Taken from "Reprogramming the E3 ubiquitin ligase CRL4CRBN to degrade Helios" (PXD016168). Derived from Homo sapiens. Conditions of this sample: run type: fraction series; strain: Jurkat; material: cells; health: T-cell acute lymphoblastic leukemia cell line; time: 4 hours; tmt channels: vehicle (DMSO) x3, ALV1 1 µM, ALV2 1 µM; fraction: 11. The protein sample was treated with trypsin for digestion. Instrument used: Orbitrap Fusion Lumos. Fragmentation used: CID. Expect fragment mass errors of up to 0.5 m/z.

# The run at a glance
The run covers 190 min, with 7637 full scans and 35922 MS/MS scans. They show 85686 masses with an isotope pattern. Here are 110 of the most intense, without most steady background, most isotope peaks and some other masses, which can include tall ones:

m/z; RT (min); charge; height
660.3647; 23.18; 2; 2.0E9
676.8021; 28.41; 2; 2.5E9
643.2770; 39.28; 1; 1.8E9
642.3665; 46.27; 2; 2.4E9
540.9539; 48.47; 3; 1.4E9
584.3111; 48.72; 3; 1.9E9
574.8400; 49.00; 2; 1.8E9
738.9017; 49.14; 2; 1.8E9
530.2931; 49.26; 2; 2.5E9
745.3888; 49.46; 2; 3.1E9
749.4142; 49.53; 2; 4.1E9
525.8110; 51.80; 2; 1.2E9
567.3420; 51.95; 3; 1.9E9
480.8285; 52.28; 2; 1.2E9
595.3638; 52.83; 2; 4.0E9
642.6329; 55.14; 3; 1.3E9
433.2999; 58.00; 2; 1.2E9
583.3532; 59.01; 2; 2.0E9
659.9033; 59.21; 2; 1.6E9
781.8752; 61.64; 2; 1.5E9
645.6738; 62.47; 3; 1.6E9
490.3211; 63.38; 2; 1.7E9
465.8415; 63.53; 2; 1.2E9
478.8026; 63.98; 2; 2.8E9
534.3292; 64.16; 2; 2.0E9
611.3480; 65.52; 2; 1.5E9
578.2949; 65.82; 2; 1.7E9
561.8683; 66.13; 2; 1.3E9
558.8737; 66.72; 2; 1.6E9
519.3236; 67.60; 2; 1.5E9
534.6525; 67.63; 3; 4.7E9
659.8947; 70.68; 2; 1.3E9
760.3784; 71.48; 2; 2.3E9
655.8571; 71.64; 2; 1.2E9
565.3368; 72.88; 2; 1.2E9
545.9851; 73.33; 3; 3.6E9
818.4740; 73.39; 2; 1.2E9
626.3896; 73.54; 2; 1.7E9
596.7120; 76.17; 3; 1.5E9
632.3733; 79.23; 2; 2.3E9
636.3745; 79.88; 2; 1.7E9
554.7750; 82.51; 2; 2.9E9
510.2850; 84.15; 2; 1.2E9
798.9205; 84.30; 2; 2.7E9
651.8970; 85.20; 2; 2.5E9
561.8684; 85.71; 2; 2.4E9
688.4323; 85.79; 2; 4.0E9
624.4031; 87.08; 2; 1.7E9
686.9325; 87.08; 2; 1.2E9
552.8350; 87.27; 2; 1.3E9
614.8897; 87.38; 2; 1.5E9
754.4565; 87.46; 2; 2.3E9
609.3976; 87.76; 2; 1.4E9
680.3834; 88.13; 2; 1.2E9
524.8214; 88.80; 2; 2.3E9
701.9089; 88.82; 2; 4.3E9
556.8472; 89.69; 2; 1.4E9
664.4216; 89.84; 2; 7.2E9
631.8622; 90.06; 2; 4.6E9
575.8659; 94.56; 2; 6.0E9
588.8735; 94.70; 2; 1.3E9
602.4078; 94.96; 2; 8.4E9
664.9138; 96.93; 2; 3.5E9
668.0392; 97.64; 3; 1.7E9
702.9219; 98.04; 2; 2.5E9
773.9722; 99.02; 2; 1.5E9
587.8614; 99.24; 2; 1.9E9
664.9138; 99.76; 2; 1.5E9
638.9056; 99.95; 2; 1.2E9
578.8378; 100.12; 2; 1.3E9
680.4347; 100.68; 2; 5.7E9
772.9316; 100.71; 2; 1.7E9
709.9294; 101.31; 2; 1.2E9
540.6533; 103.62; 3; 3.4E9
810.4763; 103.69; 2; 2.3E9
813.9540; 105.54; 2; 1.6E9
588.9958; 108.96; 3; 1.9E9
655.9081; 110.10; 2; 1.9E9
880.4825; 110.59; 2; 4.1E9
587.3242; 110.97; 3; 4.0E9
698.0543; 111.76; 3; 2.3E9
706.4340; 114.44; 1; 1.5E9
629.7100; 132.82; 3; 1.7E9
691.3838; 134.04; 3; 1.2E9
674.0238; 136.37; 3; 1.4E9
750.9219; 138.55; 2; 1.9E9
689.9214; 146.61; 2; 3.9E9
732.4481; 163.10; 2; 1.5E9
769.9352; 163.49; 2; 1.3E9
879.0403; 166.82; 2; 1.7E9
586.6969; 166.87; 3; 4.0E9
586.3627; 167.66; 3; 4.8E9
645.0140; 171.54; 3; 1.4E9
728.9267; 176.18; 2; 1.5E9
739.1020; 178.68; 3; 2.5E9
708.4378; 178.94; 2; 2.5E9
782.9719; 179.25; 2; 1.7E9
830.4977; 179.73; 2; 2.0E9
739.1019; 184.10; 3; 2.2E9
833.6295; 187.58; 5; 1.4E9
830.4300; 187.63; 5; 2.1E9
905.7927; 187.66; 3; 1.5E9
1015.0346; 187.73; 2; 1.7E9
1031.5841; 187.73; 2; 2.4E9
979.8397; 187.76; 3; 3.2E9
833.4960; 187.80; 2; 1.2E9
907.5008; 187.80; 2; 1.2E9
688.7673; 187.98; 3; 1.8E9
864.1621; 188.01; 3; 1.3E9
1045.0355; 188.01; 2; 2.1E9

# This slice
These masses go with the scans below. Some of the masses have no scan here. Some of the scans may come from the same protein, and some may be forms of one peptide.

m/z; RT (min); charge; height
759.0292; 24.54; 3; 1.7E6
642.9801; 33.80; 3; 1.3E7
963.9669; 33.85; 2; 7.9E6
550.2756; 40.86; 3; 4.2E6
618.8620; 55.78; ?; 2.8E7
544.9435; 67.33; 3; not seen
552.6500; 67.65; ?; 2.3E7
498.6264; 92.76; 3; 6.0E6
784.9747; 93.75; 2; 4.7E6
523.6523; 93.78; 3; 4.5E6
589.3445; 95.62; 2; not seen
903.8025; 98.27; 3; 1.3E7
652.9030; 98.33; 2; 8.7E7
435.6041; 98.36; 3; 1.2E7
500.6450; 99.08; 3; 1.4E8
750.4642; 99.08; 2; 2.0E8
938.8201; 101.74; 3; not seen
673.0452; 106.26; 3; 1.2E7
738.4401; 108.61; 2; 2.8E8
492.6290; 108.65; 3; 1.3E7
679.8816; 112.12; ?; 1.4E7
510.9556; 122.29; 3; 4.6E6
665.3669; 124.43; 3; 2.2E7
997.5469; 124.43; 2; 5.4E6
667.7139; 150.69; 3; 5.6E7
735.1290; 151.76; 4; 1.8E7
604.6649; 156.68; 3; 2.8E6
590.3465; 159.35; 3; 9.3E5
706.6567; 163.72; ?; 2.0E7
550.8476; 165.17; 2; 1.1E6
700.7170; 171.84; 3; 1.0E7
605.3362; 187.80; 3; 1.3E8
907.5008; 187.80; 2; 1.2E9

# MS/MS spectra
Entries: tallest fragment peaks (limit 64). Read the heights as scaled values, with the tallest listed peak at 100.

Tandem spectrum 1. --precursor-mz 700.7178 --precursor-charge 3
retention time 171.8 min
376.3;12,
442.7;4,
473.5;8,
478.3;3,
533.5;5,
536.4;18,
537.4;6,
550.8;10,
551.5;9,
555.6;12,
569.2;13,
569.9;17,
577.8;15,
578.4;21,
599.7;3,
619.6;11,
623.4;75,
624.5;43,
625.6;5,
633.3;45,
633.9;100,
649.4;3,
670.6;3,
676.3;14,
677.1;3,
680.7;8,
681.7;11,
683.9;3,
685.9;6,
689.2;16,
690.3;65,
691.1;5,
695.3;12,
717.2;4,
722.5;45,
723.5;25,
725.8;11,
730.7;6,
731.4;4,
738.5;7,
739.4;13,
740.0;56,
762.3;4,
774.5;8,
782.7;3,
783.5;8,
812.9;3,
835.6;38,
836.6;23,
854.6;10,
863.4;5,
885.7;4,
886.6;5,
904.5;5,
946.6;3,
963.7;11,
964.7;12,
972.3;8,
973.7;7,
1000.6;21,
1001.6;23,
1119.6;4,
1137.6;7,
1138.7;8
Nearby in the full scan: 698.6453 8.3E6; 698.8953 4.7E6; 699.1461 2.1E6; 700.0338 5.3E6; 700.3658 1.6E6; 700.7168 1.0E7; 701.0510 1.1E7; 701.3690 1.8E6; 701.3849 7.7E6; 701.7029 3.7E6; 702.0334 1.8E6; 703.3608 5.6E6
Fragment assignments: 376.3: y1; 536.4: y2; 623.4: y3; 722.5: y4; 835.6: y5; 963.7: y6; 550.8: y7^2+; 478.3: b2; 1000.6: b6; 1137.6: b7; 569.2: b7^2+; 633.3: b8^2+; 690.3: b9^2+; 739.4: b10^2+; 946.6: y6-17; 1119.6: b7-18; 537.4: y2 M+1; 723.5: y4 M+1; 836.6: y5 M+1
Hits:
  (tmt)-TFFLFDHQLVSC(cam)K(tmt) - secure, 99%

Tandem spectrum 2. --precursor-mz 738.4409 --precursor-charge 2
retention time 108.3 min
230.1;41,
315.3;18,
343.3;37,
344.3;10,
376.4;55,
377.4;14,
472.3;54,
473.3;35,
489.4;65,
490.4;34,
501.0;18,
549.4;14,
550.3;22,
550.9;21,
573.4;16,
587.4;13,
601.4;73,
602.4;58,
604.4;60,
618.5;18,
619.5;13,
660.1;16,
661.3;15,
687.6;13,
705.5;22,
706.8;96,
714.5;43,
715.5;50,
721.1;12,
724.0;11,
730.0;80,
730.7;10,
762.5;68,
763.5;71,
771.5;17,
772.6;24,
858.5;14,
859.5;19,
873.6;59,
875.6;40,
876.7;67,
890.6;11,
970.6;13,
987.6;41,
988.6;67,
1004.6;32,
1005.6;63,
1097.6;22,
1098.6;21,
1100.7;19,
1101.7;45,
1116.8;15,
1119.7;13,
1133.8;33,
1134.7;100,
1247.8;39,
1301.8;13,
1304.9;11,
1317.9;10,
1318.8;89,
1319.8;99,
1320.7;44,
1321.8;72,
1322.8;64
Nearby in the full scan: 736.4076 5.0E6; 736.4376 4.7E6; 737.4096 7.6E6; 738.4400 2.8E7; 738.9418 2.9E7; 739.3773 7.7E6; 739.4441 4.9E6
Fragment assignments: 376.4: y1; 489.4: y2; 618.5: y3; 705.5: y4; 762.5: y5; 875.6: y6; 1004.6: y7; 1133.8: y8; 343.3: b1; 472.3: b2; 601.4: b3; 714.5: b4; 771.5: b5; 858.5: b6; 987.6: b7; 1100.7: b8; 1116.8: y8-17; 315.3: a1; 573.4: a3; 377.4: y1 M+1
Hits:
  (tmt)-IEELGSELK(tmt) - secure, 99%

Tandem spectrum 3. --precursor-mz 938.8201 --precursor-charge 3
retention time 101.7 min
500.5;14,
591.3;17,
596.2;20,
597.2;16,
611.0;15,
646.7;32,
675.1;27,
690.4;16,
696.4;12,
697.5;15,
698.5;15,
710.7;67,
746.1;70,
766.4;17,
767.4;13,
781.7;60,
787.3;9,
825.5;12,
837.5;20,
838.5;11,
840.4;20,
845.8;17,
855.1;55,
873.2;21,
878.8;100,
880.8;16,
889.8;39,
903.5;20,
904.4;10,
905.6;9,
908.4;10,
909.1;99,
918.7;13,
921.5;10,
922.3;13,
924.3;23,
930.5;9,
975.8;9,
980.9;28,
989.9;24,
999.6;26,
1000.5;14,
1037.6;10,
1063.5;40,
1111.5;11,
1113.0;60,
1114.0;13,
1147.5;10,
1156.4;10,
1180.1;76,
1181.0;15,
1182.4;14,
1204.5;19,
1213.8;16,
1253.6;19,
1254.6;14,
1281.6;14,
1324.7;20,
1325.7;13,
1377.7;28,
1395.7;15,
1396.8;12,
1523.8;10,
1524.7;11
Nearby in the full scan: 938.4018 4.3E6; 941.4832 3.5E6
Fragment assignments: 591.3: y5; 690.4: y6; 837.5: y7; 1037.6: y9; 1253.6: y11; 1324.7: y12; 1395.7: y13; 698.5: y13^2+; 1523.8: y15; 611.0: b7^2+; 646.7: b8^2+; 675.1: b9^2+; 710.7: b10^2+; 746.1: b11^2+; 781.7: b12^2+; 889.8: b14^2+; 989.9: b16^2+; 1063.5: b17^2+; 1113.0: b18^2+; 1156.4: b19^2+; 1281.6: b21^2+; 855.1: b21^3+; 878.8: b22^3+; 880.8: b14-18^2+; 924.3: b15-18^2+; 838.5: y7 M+1; 1254.6: y11 M+1; 1325.7: y12 M+1; 1396.8: y13 M+1; 1524.7: y15 M+1
Hits:
  (tmt)-K(tmt)YTPSGQAGAAASESLFVSNHAY - secure, 99%

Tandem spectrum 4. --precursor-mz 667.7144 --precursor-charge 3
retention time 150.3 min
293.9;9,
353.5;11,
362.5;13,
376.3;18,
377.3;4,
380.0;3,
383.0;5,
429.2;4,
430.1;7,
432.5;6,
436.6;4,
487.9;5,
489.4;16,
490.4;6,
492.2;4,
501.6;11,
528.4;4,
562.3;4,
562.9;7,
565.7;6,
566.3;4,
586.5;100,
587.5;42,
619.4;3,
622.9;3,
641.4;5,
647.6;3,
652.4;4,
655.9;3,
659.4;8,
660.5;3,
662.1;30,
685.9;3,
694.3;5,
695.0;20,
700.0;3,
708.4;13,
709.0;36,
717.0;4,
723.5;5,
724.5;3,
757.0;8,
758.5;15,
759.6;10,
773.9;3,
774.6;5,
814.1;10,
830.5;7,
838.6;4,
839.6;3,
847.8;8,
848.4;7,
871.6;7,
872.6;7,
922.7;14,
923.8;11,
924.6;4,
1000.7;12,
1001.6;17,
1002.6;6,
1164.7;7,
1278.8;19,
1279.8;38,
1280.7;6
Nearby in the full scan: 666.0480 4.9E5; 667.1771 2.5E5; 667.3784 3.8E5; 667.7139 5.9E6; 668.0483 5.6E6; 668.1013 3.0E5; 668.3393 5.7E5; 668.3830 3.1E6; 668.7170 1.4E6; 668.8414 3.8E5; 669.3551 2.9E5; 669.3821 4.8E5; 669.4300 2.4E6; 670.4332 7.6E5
Fragment assignments: 376.3: y1; 489.4: y2; 586.5: y3; 293.9: y3^2+; 723.5: y4; 362.5: y4^2+; 838.6: y5; 1001.6: y6; 501.6: y6^2+; 528.4: b3; 659.4: b4; 758.5: b5; 871.6: b6; 1000.7: b7; 1278.8: b9; 708.4: b10^2+; 757.0: b11^2+; 641.4: b4-18; 662.1: precursor-18^3+; 377.3: y1 M+1; 490.4: y2 M+1; 587.5: y3 M+1; 660.5: b4 M+1; 1002.6: y6 M+1
Hits:
  (tmt)-LGQMVLEYDHPLK(tmt) - secure, 99%

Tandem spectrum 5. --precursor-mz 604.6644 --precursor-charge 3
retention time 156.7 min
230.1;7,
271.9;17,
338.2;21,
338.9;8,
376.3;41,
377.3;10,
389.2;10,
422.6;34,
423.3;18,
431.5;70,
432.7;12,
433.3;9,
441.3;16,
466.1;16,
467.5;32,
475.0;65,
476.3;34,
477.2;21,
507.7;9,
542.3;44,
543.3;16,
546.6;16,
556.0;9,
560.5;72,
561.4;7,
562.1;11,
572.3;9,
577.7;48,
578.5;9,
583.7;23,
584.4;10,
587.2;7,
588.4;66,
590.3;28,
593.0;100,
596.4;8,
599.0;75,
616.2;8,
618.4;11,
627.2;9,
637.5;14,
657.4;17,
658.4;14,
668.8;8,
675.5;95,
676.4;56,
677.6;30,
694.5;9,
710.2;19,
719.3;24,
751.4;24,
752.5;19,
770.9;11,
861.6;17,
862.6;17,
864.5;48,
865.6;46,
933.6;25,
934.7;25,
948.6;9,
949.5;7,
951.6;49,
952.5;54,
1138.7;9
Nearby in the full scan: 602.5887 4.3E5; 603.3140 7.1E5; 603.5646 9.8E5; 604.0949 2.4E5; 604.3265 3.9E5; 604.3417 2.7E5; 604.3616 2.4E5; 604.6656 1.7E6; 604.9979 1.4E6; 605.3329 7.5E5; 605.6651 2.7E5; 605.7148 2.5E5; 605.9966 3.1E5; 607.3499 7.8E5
Fragment assignments: none
Hits: not identified

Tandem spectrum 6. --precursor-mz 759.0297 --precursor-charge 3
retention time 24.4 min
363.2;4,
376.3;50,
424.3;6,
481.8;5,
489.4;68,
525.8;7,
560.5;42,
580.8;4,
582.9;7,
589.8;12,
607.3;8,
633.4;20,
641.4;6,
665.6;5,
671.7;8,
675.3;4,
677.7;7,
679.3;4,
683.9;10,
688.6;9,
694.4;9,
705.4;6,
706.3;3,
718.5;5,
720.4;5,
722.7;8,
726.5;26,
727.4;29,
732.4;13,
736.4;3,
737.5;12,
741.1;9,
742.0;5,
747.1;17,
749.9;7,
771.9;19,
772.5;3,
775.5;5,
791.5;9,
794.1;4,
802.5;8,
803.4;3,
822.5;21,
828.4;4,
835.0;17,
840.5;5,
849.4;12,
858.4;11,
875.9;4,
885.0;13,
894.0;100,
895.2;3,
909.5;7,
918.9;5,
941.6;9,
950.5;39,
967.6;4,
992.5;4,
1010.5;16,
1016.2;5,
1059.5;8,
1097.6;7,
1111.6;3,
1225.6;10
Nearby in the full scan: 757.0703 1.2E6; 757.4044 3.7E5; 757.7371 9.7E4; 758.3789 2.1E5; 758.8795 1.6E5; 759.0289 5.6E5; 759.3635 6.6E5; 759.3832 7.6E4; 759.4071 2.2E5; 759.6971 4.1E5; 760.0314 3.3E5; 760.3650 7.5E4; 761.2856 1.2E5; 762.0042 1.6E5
Fragment assignments: 376.3: y1; 489.4: y2; 560.5: y3; 688.6: y4; 775.5: y5; 525.8: y7^2+; 633.4: y9^2+; 683.9: y10^2+; 727.4: y11^2+; 791.5: y12^2+; 835.0: y13^2+; 967.6: y16^2+; 1016.2: y17^2+; 607.3: b6; 694.4: b7; 822.5: b8; 909.5: b9; 1010.5: b10; 1097.6: b11; 1225.6: b12; 858.4: b16^2+; 894.0: b17^2+; 950.5: b18^2+; 718.5: y11-18^2+; 992.5: b10-18; 849.4: b16-18^2+; 885.0: b17-18^2+; 941.6: b18-18^2+
Hits:
  DEPPPASQSTSQDC(cam)SQALK(tmt) - secure, 99%

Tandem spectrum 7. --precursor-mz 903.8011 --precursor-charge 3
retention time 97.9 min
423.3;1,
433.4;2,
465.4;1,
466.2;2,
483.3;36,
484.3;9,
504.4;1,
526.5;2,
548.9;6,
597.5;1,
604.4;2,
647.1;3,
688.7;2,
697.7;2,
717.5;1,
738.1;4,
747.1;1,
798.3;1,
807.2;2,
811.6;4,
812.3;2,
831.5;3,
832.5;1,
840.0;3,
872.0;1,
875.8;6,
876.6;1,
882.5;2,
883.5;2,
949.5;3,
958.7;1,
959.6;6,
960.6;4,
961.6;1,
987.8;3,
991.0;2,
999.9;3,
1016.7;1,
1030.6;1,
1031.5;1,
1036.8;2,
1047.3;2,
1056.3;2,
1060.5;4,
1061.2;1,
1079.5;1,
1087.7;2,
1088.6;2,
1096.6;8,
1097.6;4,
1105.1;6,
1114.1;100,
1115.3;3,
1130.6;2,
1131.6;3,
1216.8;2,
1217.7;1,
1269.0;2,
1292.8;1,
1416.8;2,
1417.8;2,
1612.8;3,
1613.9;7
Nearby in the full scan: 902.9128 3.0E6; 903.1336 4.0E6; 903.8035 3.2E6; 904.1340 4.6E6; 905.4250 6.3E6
Fragment assignments: none
Hits: unidentified

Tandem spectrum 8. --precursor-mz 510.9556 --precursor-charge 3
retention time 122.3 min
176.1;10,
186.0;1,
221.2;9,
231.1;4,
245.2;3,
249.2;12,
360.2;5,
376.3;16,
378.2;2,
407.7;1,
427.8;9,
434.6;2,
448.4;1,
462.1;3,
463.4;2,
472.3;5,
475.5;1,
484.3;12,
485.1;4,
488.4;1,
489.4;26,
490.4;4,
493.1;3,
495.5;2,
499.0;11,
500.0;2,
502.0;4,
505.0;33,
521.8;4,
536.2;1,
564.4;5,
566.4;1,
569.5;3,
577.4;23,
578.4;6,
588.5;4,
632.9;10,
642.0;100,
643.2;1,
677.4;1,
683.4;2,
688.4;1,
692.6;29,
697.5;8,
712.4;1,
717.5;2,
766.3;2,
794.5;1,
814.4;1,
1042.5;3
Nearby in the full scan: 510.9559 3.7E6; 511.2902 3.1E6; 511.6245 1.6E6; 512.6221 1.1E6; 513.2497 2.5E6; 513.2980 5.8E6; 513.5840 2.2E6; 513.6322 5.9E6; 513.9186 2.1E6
Fragment assignments: 376.3: y1; 489.4: y2; 245.2: y2^2+; 588.5: y3; 717.5: y4; 427.8: y5^2+; 484.3: y6^2+; 577.4: y7^2+; 642.0: y8^2+; 692.6: y9^2+; 462.1: y9^3+; 249.2: b2; 378.2: b3; 564.4: b4; 677.4: b5; 814.4: b6; 1042.5: b8; 521.8: b8^2+; 632.9: y8-18^2+; 683.4: y9-18^2+; 231.1: b2-18; 360.2: b3-18; 221.2: a2; 505.0: precursor-18^3+; 490.4: y2 M+1
Hits:
  FTEWLHEVLK(tmt) - secure, 99%

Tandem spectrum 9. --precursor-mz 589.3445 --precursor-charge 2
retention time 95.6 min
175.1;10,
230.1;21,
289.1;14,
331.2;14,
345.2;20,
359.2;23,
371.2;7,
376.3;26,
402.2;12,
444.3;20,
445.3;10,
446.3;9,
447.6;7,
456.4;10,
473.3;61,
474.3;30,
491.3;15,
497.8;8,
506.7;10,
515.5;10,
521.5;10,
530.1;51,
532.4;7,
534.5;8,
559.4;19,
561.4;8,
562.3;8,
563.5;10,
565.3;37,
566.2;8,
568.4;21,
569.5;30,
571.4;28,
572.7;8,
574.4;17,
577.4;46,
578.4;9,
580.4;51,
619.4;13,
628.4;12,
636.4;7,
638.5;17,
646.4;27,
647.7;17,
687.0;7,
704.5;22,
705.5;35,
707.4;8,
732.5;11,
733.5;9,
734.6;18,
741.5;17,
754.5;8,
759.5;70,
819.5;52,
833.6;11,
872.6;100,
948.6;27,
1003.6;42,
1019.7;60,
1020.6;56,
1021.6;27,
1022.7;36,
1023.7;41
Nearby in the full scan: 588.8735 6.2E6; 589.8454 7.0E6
Fragment assignments: 175.1: y1; 532.4: y4; 619.4: y5; 732.5: y6; 819.5: y7; 359.2: b1; 446.3: b2; 559.4: b3; 646.4: b4; 759.5: b5; 872.6: b6; 1003.6: b7; 289.1: y2-17; 402.2: y3-17; 628.4: b4-18; 741.5: b5-18; 331.2: a1; 580.4: precursor-18^2+
Hits:
  (tmt)-ESISLLMR - secure, 99%

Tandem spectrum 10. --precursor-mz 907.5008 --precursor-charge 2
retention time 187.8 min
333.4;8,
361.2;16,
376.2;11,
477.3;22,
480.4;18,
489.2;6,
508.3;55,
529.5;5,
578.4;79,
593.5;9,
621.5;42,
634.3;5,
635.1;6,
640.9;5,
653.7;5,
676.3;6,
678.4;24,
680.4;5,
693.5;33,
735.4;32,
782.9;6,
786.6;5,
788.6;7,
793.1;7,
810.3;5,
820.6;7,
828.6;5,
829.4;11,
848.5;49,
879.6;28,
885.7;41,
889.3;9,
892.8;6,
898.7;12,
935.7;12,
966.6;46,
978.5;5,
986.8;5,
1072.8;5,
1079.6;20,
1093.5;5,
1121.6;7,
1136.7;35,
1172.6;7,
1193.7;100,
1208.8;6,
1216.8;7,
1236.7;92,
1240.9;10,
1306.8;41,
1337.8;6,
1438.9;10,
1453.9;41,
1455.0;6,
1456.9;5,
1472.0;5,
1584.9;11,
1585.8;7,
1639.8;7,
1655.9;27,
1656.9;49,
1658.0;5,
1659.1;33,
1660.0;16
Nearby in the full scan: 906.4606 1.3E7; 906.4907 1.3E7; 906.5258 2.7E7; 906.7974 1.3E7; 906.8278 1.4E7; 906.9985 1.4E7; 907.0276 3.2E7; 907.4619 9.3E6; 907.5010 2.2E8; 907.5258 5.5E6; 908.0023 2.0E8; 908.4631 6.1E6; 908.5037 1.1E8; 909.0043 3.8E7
Fragment assignments: 376.2: y1; 477.3: y2; 578.4: y3; 693.5: y4; 879.6: y5; 966.6: y6; 1079.6: y7; 1136.7: y8; 1193.7: y9; 1306.8: y10; 1453.9: y11; 361.2: b1; 508.3: b2; 621.5: b3; 678.4: b4; 735.4: b5; 848.5: b6; 935.7: b7; 1121.6: b8; 1236.7: b9; 1337.8: b10; 1438.9: b11; 676.3: y4-17; 333.4: a1; 480.4: a2; 593.5: a3; 820.6: a6; 898.7: precursor-18^2+; 1455.0: y11 M+1
Hits:
  (tmt)-MFIGGLSWDTTK(tmt) - secure, 99%

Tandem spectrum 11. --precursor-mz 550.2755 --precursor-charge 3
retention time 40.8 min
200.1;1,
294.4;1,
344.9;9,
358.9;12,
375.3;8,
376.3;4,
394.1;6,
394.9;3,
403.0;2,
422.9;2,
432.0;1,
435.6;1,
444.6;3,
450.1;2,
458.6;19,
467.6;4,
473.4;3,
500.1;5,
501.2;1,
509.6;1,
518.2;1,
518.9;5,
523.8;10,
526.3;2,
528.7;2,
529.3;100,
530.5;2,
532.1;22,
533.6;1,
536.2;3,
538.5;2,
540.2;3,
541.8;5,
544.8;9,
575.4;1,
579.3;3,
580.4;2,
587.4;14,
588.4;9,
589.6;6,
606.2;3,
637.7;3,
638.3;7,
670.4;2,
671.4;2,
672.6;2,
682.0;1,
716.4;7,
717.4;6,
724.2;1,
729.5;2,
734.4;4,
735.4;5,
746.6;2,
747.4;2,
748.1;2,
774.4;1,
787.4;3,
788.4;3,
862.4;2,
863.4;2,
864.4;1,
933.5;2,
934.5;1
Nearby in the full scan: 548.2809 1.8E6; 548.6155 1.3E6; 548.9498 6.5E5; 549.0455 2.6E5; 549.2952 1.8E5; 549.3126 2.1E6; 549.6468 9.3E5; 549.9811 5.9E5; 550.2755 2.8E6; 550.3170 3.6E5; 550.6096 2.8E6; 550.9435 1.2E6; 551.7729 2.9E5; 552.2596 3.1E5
Fragment assignments: 375.3: y3; 587.4: y5; 734.4: y6; 862.4: y7; 579.3: b2; 716.4: b3; 787.4: b4; 532.1: b6^2+; 473.4: y4-17; 358.9: b3^2+ or y6-18^2+
Hits:
  (tmt)-WYHAQM(ox)PDSLR - secure, 99%

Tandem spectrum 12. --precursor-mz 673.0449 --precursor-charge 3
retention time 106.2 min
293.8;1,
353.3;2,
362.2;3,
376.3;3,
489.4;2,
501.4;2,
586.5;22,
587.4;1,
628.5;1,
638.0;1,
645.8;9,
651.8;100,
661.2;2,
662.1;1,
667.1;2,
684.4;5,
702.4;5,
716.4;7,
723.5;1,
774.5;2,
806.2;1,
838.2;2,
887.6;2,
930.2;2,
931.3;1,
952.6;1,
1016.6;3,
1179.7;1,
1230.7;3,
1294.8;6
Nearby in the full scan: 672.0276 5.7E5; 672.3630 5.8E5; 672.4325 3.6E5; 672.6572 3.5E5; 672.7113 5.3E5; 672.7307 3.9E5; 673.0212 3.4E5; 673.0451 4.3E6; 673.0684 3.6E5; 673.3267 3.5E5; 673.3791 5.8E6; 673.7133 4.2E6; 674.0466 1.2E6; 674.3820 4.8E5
Compared with scan 4, the neutral mass is about 15.99 Da heavier. The peaks in common include scan 4's y1, y2, y3, y4, y4^2+ and y6^2+. Moved by the same mass, divided by the ion's charge: scan 4's b5 to 774.5, b6 to 887.6, b7 to 1016.6, b9 to 1294.8, b10^2+ to 716.4.
Fragment assignments: 376.3: y1; 489.4: y2; 586.5: y3; 723.5: y4; 362.2: y4^2+; 501.4: y6^2+; 838.2: y12^2+; 774.5: b5; 887.6: b6; 1016.6: b7; 1179.7: b8; 1294.8: b9; 716.4: b10^2+; 667.1: precursor-18^3+; 587.4: y3 M+1
Hits:
  (tmt)-LGQM(ox)VLEYDHPLK(tmt) - secure, 99%

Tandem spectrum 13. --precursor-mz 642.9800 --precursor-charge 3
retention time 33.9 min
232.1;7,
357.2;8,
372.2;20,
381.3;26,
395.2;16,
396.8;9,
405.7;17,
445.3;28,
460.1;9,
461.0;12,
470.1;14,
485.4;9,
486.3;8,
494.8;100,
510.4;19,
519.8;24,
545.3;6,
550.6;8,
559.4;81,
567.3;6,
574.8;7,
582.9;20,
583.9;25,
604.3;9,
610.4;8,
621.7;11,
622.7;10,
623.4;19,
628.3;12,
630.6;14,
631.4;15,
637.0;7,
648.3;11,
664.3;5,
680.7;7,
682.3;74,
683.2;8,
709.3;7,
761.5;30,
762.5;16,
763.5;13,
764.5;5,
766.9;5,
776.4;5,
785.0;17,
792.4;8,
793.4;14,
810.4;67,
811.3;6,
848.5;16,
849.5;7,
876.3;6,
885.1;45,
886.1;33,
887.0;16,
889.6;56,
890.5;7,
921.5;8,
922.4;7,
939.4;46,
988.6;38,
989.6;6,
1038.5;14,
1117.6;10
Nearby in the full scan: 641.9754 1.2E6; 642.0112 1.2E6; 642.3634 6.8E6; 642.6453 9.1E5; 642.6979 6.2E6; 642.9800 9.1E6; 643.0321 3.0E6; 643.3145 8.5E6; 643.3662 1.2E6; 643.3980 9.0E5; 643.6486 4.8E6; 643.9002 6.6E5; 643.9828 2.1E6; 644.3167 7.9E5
Fragment assignments: 232.1: y2; 395.2: y3; 510.4: y4; 567.3: y5; 682.3: y6; 810.4: y7; 405.7: y7^2+; 939.4: y8; 470.1: y8^2+; 1038.5: y9; 519.8: y9^2+; 583.9: y10^2+; 785.0: y14^2+; 648.3: b4; 761.5: b5; 381.3: b5^2+; 889.6: b6; 445.3: b6^2+; 988.6: b7; 494.8: b7^2+; 1117.6: b8; 559.4: b8^2+; 623.4: b9^2+; 709.3: b11^2+; 766.9: b12^2+; 848.5: b13^2+; 664.3: y6-18; 792.4: y7-18; 793.4: y7-17; 396.8: y7-18^2+; 574.8: y10-18^2+; 550.6: b8-18^2+; 631.4: y11-18^2+ or b4-17; 637.0: precursor-18^3+; 683.2: y6 M+1; 762.5: b5 M+1; 811.3: y7 M+1; 890.5: b6 M+1; 989.6: b7 M+1
Hits:
  (tmt)-ETSTLQVEQN(deam)GDYGR - secure, 99%

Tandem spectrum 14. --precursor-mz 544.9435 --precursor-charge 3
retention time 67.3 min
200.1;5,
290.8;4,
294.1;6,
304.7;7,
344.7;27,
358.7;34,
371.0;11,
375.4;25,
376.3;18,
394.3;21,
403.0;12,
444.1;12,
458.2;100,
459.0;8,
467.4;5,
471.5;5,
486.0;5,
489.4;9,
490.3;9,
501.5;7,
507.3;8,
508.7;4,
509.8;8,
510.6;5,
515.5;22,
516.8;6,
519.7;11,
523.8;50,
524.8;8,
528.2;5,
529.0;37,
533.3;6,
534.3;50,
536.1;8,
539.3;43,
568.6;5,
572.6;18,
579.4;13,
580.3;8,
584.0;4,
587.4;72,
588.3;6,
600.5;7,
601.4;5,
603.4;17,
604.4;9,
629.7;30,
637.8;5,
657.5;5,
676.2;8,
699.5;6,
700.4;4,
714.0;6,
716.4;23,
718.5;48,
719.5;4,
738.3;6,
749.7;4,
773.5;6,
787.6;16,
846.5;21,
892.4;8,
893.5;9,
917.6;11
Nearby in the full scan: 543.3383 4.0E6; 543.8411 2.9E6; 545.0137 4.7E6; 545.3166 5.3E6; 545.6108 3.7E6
Compared with scan 11, this peptide measures about 16.00 Da lighter. The peaks in common include that scan's b2, b3, b4, y3 and y5. Shifted by that mass, divided by the ion's charge: that scan's b6^2+ to 523.8, y6 to 718.5, y7 to 846.5.
Fragment assignments: 375.4: y3; 490.3: y4; 587.4: y5; 718.5: y6; 846.5: y7; 917.6: y8; 579.4: b2; 716.4: b3; 358.7: b3^2+; 787.6: b4; 394.3: b4^2+; 458.2: b5^2+; 523.8: b6^2+; 572.6: b7^2+; 629.7: b8^2+; 539.3: precursor-18^3+; 588.3: y5 M+1; 719.5: y6 M+1
Hits:
  (tmt)-WYHAQMPDSLR - secure, 99%

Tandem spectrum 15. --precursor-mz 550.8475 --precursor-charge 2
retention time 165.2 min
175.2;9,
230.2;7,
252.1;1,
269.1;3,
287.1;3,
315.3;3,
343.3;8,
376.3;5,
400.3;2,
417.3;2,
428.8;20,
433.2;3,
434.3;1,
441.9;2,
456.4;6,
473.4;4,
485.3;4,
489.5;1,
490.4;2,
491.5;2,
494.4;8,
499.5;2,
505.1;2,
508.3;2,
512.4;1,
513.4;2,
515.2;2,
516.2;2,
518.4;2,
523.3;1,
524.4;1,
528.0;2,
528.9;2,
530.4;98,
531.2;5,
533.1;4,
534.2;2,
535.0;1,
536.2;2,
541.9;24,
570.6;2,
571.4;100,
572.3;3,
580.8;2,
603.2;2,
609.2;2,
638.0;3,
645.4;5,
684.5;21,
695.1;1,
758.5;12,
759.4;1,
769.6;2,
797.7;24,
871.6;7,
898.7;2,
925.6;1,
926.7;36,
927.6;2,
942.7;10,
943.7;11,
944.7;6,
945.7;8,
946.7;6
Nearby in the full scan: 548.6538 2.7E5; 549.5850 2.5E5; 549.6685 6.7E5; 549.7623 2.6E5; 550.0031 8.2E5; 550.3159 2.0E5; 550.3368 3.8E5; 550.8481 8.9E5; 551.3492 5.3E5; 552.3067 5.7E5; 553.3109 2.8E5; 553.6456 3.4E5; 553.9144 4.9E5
Fragment assignments: 175.2: y1; 645.4: y5; 758.5: y6; 343.3: b1; 456.4: b2; 684.5: b4; 797.7: b5; 926.7: b6; 287.1: y2-17; 315.3: a1; 898.7: a6; 541.9: precursor-18^2+; 759.4: y6 M+1; 927.6: b6 M+1
Hits:
  (tmt)-IIEVLER - favoured, 75%
  (tmt)-LLEVIER - outside chance, 15%

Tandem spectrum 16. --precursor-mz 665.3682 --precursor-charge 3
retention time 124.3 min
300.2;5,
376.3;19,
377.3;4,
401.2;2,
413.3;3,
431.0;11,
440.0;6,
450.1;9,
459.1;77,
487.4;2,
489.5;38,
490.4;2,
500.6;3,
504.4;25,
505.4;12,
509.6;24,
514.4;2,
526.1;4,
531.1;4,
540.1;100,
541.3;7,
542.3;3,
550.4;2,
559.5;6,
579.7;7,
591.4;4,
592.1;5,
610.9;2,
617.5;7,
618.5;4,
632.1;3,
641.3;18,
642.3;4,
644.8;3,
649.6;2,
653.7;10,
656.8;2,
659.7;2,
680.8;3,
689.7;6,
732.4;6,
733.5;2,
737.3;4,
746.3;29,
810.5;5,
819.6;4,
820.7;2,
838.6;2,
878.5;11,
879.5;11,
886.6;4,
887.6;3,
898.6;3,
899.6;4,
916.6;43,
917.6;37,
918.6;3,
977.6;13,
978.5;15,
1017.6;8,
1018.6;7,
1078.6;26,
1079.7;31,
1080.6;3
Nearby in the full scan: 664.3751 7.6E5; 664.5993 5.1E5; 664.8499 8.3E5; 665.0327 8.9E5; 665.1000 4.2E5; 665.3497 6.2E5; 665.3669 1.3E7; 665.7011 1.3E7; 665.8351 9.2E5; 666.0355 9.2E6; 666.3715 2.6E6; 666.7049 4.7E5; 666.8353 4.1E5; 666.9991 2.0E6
Fragment assignments: 376.3: y1; 504.4: y2; 617.5: y3; 819.6: y5; 916.6: y6; 459.1: y6^2+; 1017.6: y7; 509.6: y7^2+; 591.4: b3; 878.5: b6; 977.6: b7; 489.5: b7^2+; 1078.6: b8; 540.1: b8^2+; 746.3: b12^2+; 487.4: y2-17; 898.6: y6-18; 899.6: y6-17; 377.3: y1 M+1; 618.5: y3 M+1; 820.7: y5 M+1
Hits:
  (tmt)-DVFASEVTPSDLQK(tmt) - secure, 99%

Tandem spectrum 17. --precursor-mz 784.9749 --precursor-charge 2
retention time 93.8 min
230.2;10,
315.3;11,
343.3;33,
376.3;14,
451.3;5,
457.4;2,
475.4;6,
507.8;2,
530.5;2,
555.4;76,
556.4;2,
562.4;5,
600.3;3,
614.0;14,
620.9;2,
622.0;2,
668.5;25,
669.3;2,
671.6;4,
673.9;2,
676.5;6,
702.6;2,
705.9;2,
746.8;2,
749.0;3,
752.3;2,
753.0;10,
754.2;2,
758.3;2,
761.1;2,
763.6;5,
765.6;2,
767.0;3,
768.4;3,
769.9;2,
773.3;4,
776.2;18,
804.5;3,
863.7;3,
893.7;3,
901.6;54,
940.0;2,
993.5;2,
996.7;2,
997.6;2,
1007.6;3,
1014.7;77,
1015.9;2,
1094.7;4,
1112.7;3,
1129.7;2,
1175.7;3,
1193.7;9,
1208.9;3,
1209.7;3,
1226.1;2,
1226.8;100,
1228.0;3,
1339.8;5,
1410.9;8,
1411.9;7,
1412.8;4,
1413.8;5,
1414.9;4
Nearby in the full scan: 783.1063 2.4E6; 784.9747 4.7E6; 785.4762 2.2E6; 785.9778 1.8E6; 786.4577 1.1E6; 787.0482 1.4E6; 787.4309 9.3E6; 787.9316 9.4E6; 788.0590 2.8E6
Fragment assignments: 376.3: y1; 475.4: y2; 562.4: y3; 676.5: y4; 804.5: y5; 901.6: y6; 451.3: y6^2+; 1014.7: y7; 507.8: y7^2+; 1129.7: y8; 1226.8: y9; 614.0: y9^2+; 343.3: b1; 555.4: b3; 668.5: b4; 765.6: b5; 893.7: b6; 1007.6: b7; 1094.7: b8; 1193.7: b9; 457.4: y2-18; 996.7: y7-18; 1112.7: y8-17; 1208.9: y9-18; 1209.7: y9-17; 1175.7: b9-18; 315.3: a1; 776.2: precursor-18^2+; 556.4: b3 M+1; 669.3: b4 M+1; 1228.0: y9 M+1
Hits:
  (tmt)-LPDLPQNSVK(tmt) - secure, 99%

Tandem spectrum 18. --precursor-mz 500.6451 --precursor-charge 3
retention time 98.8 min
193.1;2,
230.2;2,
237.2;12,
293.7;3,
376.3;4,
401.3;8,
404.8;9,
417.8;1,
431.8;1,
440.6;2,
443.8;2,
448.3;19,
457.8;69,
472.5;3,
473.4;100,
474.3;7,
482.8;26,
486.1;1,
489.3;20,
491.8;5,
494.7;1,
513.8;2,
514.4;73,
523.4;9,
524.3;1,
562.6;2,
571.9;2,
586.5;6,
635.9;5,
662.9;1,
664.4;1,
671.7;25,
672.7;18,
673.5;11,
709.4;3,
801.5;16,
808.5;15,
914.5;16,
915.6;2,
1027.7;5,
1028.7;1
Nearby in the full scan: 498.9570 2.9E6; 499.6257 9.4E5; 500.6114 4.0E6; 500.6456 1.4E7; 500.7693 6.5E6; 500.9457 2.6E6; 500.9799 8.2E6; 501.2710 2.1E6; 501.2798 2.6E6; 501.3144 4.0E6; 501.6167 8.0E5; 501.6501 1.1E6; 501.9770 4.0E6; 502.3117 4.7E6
Fragment assignments: 376.3: y1; 473.4: y2; 237.2: y2^2+; 586.5: y3; 293.7: y3^2+; 801.5: b5; 401.3: b5^2+; 914.5: b6; 457.8: b6^2+; 1027.7: b7; 514.4: b7^2+; 474.3: y2 M+1; 915.6: b6 M+1; 1028.7: b7 M+1
Hits:
  (tmt)-NLSEQLLPK(tmt) - probable, 90%
  (tmt)-QLESNLLPK(tmt) - outside chance, 5%

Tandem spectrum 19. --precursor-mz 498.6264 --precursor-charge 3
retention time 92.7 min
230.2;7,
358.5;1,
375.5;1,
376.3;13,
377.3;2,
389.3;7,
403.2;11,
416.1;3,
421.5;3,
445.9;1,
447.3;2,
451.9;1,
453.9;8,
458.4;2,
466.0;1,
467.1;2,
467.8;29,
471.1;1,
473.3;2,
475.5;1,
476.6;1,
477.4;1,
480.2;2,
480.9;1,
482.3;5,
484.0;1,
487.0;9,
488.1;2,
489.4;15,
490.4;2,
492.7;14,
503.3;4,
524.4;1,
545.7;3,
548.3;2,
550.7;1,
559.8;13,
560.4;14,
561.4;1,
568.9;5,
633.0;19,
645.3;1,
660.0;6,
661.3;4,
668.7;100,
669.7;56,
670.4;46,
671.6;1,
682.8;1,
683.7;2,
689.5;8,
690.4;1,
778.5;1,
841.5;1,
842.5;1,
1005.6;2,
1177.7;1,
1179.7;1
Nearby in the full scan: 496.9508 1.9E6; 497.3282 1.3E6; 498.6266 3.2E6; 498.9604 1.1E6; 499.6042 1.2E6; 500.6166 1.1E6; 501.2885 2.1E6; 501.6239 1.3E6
Fragment assignments: 376.3: y1; 489.4: y2; 560.4: y3; 689.5: y4; 467.8: b6^2+; 403.2: b5^2+ or y5^2+; 559.8: b8^2+ or y8^2+; 492.7: precursor-18^3+; 561.4: y3 M+1
Hits:
  (tmt)-M(ox)ILSDEAIK(tmt) - secure, 99%

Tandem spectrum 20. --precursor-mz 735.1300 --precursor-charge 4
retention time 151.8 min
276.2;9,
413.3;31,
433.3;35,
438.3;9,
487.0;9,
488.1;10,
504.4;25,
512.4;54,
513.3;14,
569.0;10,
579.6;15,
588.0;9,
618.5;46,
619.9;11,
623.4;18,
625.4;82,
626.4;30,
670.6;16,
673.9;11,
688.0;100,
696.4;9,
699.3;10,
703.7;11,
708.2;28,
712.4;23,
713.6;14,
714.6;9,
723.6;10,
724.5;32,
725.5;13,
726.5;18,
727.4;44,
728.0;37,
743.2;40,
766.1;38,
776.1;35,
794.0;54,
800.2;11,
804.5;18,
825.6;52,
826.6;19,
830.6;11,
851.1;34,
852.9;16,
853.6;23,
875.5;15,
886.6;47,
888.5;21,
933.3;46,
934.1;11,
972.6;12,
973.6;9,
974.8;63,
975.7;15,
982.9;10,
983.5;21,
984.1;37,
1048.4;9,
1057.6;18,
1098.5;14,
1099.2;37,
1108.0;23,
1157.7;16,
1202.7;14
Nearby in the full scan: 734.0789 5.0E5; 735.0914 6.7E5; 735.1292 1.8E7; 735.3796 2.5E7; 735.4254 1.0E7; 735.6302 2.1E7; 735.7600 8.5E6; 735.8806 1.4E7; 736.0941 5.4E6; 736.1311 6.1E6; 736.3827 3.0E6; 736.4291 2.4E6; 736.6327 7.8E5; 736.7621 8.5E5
Fragment assignments: 276.2: y2; 413.3: y3; 512.4: y4; 625.4: y5; 724.5: y6; 825.6: y7; 972.6: y8; 487.0: y8^2+; 743.2: y13^2+; 800.2: y14^2+; 579.6: y15^3+; 712.4: y19^3+; 804.5: b5; 875.5: b6; 1202.7: b9; 670.6: b10^2+; 727.4: b11^2+; 776.1: b12^2+; 852.9: b14^2+; 933.3: b15^2+; 983.5: b16^2+; 888.5: b22^3+; 1098.5: b18-18^2+; 513.3: y4 M+1; 626.4: y5 M+1; 725.5: y6 M+1; 826.6: y7 M+1; 973.6: y8 M+1
Hits:
  (tmt)-ISVC(cam)DAVLDHNPPGC(cam)TFTVLVHTR - secure, 99%

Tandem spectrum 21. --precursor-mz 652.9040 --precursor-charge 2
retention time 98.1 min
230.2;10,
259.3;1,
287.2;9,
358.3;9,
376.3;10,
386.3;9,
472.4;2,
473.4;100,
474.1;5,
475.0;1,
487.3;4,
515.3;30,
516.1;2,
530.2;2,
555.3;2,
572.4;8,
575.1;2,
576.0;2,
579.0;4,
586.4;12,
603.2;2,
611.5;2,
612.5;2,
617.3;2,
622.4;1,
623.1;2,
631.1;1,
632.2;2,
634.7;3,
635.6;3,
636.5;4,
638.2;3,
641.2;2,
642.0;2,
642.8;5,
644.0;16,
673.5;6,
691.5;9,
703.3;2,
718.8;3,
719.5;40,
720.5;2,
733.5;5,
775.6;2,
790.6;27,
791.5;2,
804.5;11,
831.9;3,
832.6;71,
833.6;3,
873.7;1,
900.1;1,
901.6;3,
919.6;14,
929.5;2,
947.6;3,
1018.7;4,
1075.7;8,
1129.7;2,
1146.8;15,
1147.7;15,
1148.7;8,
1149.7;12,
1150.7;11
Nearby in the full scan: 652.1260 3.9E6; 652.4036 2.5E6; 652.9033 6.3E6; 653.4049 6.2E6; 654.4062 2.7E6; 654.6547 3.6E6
Fragment assignments: 376.3: y1; 473.4: y2; 586.4: y3; 733.5: y4; 790.6: y5; 919.6: y6; 1018.7: y7; 287.2: b1; 386.3: b2; 515.3: b3; 572.4: b4; 719.5: b5; 832.6: b6; 929.5: b7; 555.3: b4-17; 487.3: a3; 691.5: a5; 804.5: a6; 358.3: a2 or y1-18; 644.0: precursor-18^2+; 516.1: b3 M+1; 720.5: b5 M+1; 791.5: y5 M+1; 833.6: b6 M+1
Hits:
  (tmt)-GVEGFIPK(tmt) - secure, 99%

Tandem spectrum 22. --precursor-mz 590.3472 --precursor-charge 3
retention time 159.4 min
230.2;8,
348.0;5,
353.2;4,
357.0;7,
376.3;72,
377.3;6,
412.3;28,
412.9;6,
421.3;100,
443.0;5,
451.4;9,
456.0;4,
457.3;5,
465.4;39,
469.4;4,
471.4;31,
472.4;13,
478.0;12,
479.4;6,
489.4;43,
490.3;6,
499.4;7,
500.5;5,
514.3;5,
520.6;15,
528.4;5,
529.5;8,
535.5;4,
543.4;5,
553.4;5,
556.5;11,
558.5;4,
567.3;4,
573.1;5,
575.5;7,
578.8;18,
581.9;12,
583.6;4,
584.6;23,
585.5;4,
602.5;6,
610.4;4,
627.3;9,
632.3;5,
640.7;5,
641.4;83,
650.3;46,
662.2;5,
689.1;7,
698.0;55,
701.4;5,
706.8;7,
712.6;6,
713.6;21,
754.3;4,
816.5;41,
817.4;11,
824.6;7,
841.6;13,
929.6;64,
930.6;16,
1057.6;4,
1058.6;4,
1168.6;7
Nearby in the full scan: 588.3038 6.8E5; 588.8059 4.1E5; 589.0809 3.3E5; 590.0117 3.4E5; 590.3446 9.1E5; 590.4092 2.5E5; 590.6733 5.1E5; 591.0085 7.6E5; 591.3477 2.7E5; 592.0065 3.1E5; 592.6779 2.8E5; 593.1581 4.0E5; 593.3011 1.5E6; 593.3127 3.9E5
Fragment assignments: none
Hits: no peptide assigned

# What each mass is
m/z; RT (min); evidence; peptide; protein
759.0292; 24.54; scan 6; DEPPPASQSTSQDC(cam)SQALK(tmt); MIA3
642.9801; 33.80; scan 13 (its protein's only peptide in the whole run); (tmt)-ETSTLQVEQN(deam)GDYGR; LARP4 (rests on one peptide)
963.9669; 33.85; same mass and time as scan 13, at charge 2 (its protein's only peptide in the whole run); (tmt)-ETSTLQVEQN(deam)GDYGR; LARP4 (rests on one peptide)
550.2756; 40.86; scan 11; (tmt)-WYHAQM(ox)PDSLR; AHCTF1
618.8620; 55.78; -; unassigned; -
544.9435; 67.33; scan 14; (tmt)-WYHAQMPDSLR; AHCTF1
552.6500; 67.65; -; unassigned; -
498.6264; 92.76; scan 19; (tmt)-M(ox)ILSDEAIK(tmt); MIA3
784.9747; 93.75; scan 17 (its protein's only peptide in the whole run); (tmt)-LPDLPQNSVK(tmt); KIAA0586 (rests on one peptide)
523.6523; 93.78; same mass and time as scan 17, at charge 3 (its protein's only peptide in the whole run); (tmt)-LPDLPQNSVK(tmt); KIAA0586 (rests on one peptide)
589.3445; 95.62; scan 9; (tmt)-ESISLLMR; NCKAP1L
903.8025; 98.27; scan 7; unassigned; -
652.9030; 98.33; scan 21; (tmt)-GVEGFIPK(tmt); GRAP (or a close relative)
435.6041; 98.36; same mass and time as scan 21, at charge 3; (tmt)-GVEGFIPK(tmt); GRAP (or a close relative)
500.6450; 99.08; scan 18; (tmt)-NLSEQLLPK(tmt); NCKAP1L
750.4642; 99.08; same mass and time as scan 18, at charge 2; (tmt)-NLSEQLLPK(tmt); NCKAP1L
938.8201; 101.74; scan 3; (tmt)-K(tmt)YTPSGQAGAAASESLFVSNHAY; ALDOA
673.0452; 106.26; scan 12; (tmt)-LGQM(ox)VLEYDHPLK(tmt); NCKAP1L
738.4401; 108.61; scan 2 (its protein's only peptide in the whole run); (tmt)-IEELGSELK(tmt); POLA2 (rests on one peptide)
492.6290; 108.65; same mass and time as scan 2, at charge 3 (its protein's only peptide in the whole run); (tmt)-IEELGSELK(tmt); POLA2 (rests on one peptide)
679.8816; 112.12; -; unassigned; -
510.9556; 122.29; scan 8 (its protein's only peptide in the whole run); FTEWLHEVLK(tmt); QRICH1 (rests on one peptide)
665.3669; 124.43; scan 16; (tmt)-DVFASEVTPSDLQK(tmt); AHCTF1
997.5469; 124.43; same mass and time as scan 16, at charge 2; (tmt)-DVFASEVTPSDLQK(tmt); AHCTF1
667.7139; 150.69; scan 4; (tmt)-LGQMVLEYDHPLK(tmt); NCKAP1L
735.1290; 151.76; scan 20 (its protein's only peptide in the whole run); (tmt)-ISVC(cam)DAVLDHNPPGC(cam)TFTVLVHTR; MAD2L2 (rests on one peptide)
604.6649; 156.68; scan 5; unassigned; -
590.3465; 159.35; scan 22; unassigned; -
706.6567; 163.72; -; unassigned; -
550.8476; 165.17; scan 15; (tmt)-IIEVLER (I or L uncertain); GRAP (or a close relative)
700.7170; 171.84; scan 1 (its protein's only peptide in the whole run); (tmt)-TFFLFDHQLVSC(cam)K(tmt); SPATA13 (rests on one peptide)
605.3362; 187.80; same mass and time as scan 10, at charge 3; (tmt)-MFIGGLSWDTTK(tmt); HNRNPD
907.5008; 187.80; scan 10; (tmt)-MFIGGLSWDTTK(tmt); HNRNPD

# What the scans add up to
- Scans 4, 9, 12 and 18: 3 peptides of Nck-associated protein 1-like (NCKAP1L, P55160). These scans cover residues 176-188, 622-630 and 1083-1090 of its 1127 residues.
- Scans 6 and 19: 2 peptides of Transport and Golgi organization protein 1 homolog (MIA3, Q5JRA6). These scans cover residues 1256-1264 and 1886-1904 of its 1907 residues.
- Scans 11, 14 and 16: 2 peptides of Protein ELYS (AHCTF1, Q8WYP5). These scans cover residues 407-417 and 1362-1375 of its 2266 residues.
- Scans 15 and 21: 2 peptides of GRB2-related adapter protein (GRAP, Q13588). These scans cover residues 43-50 and 184-190 of its 217 residues. Each could also come from a close relative.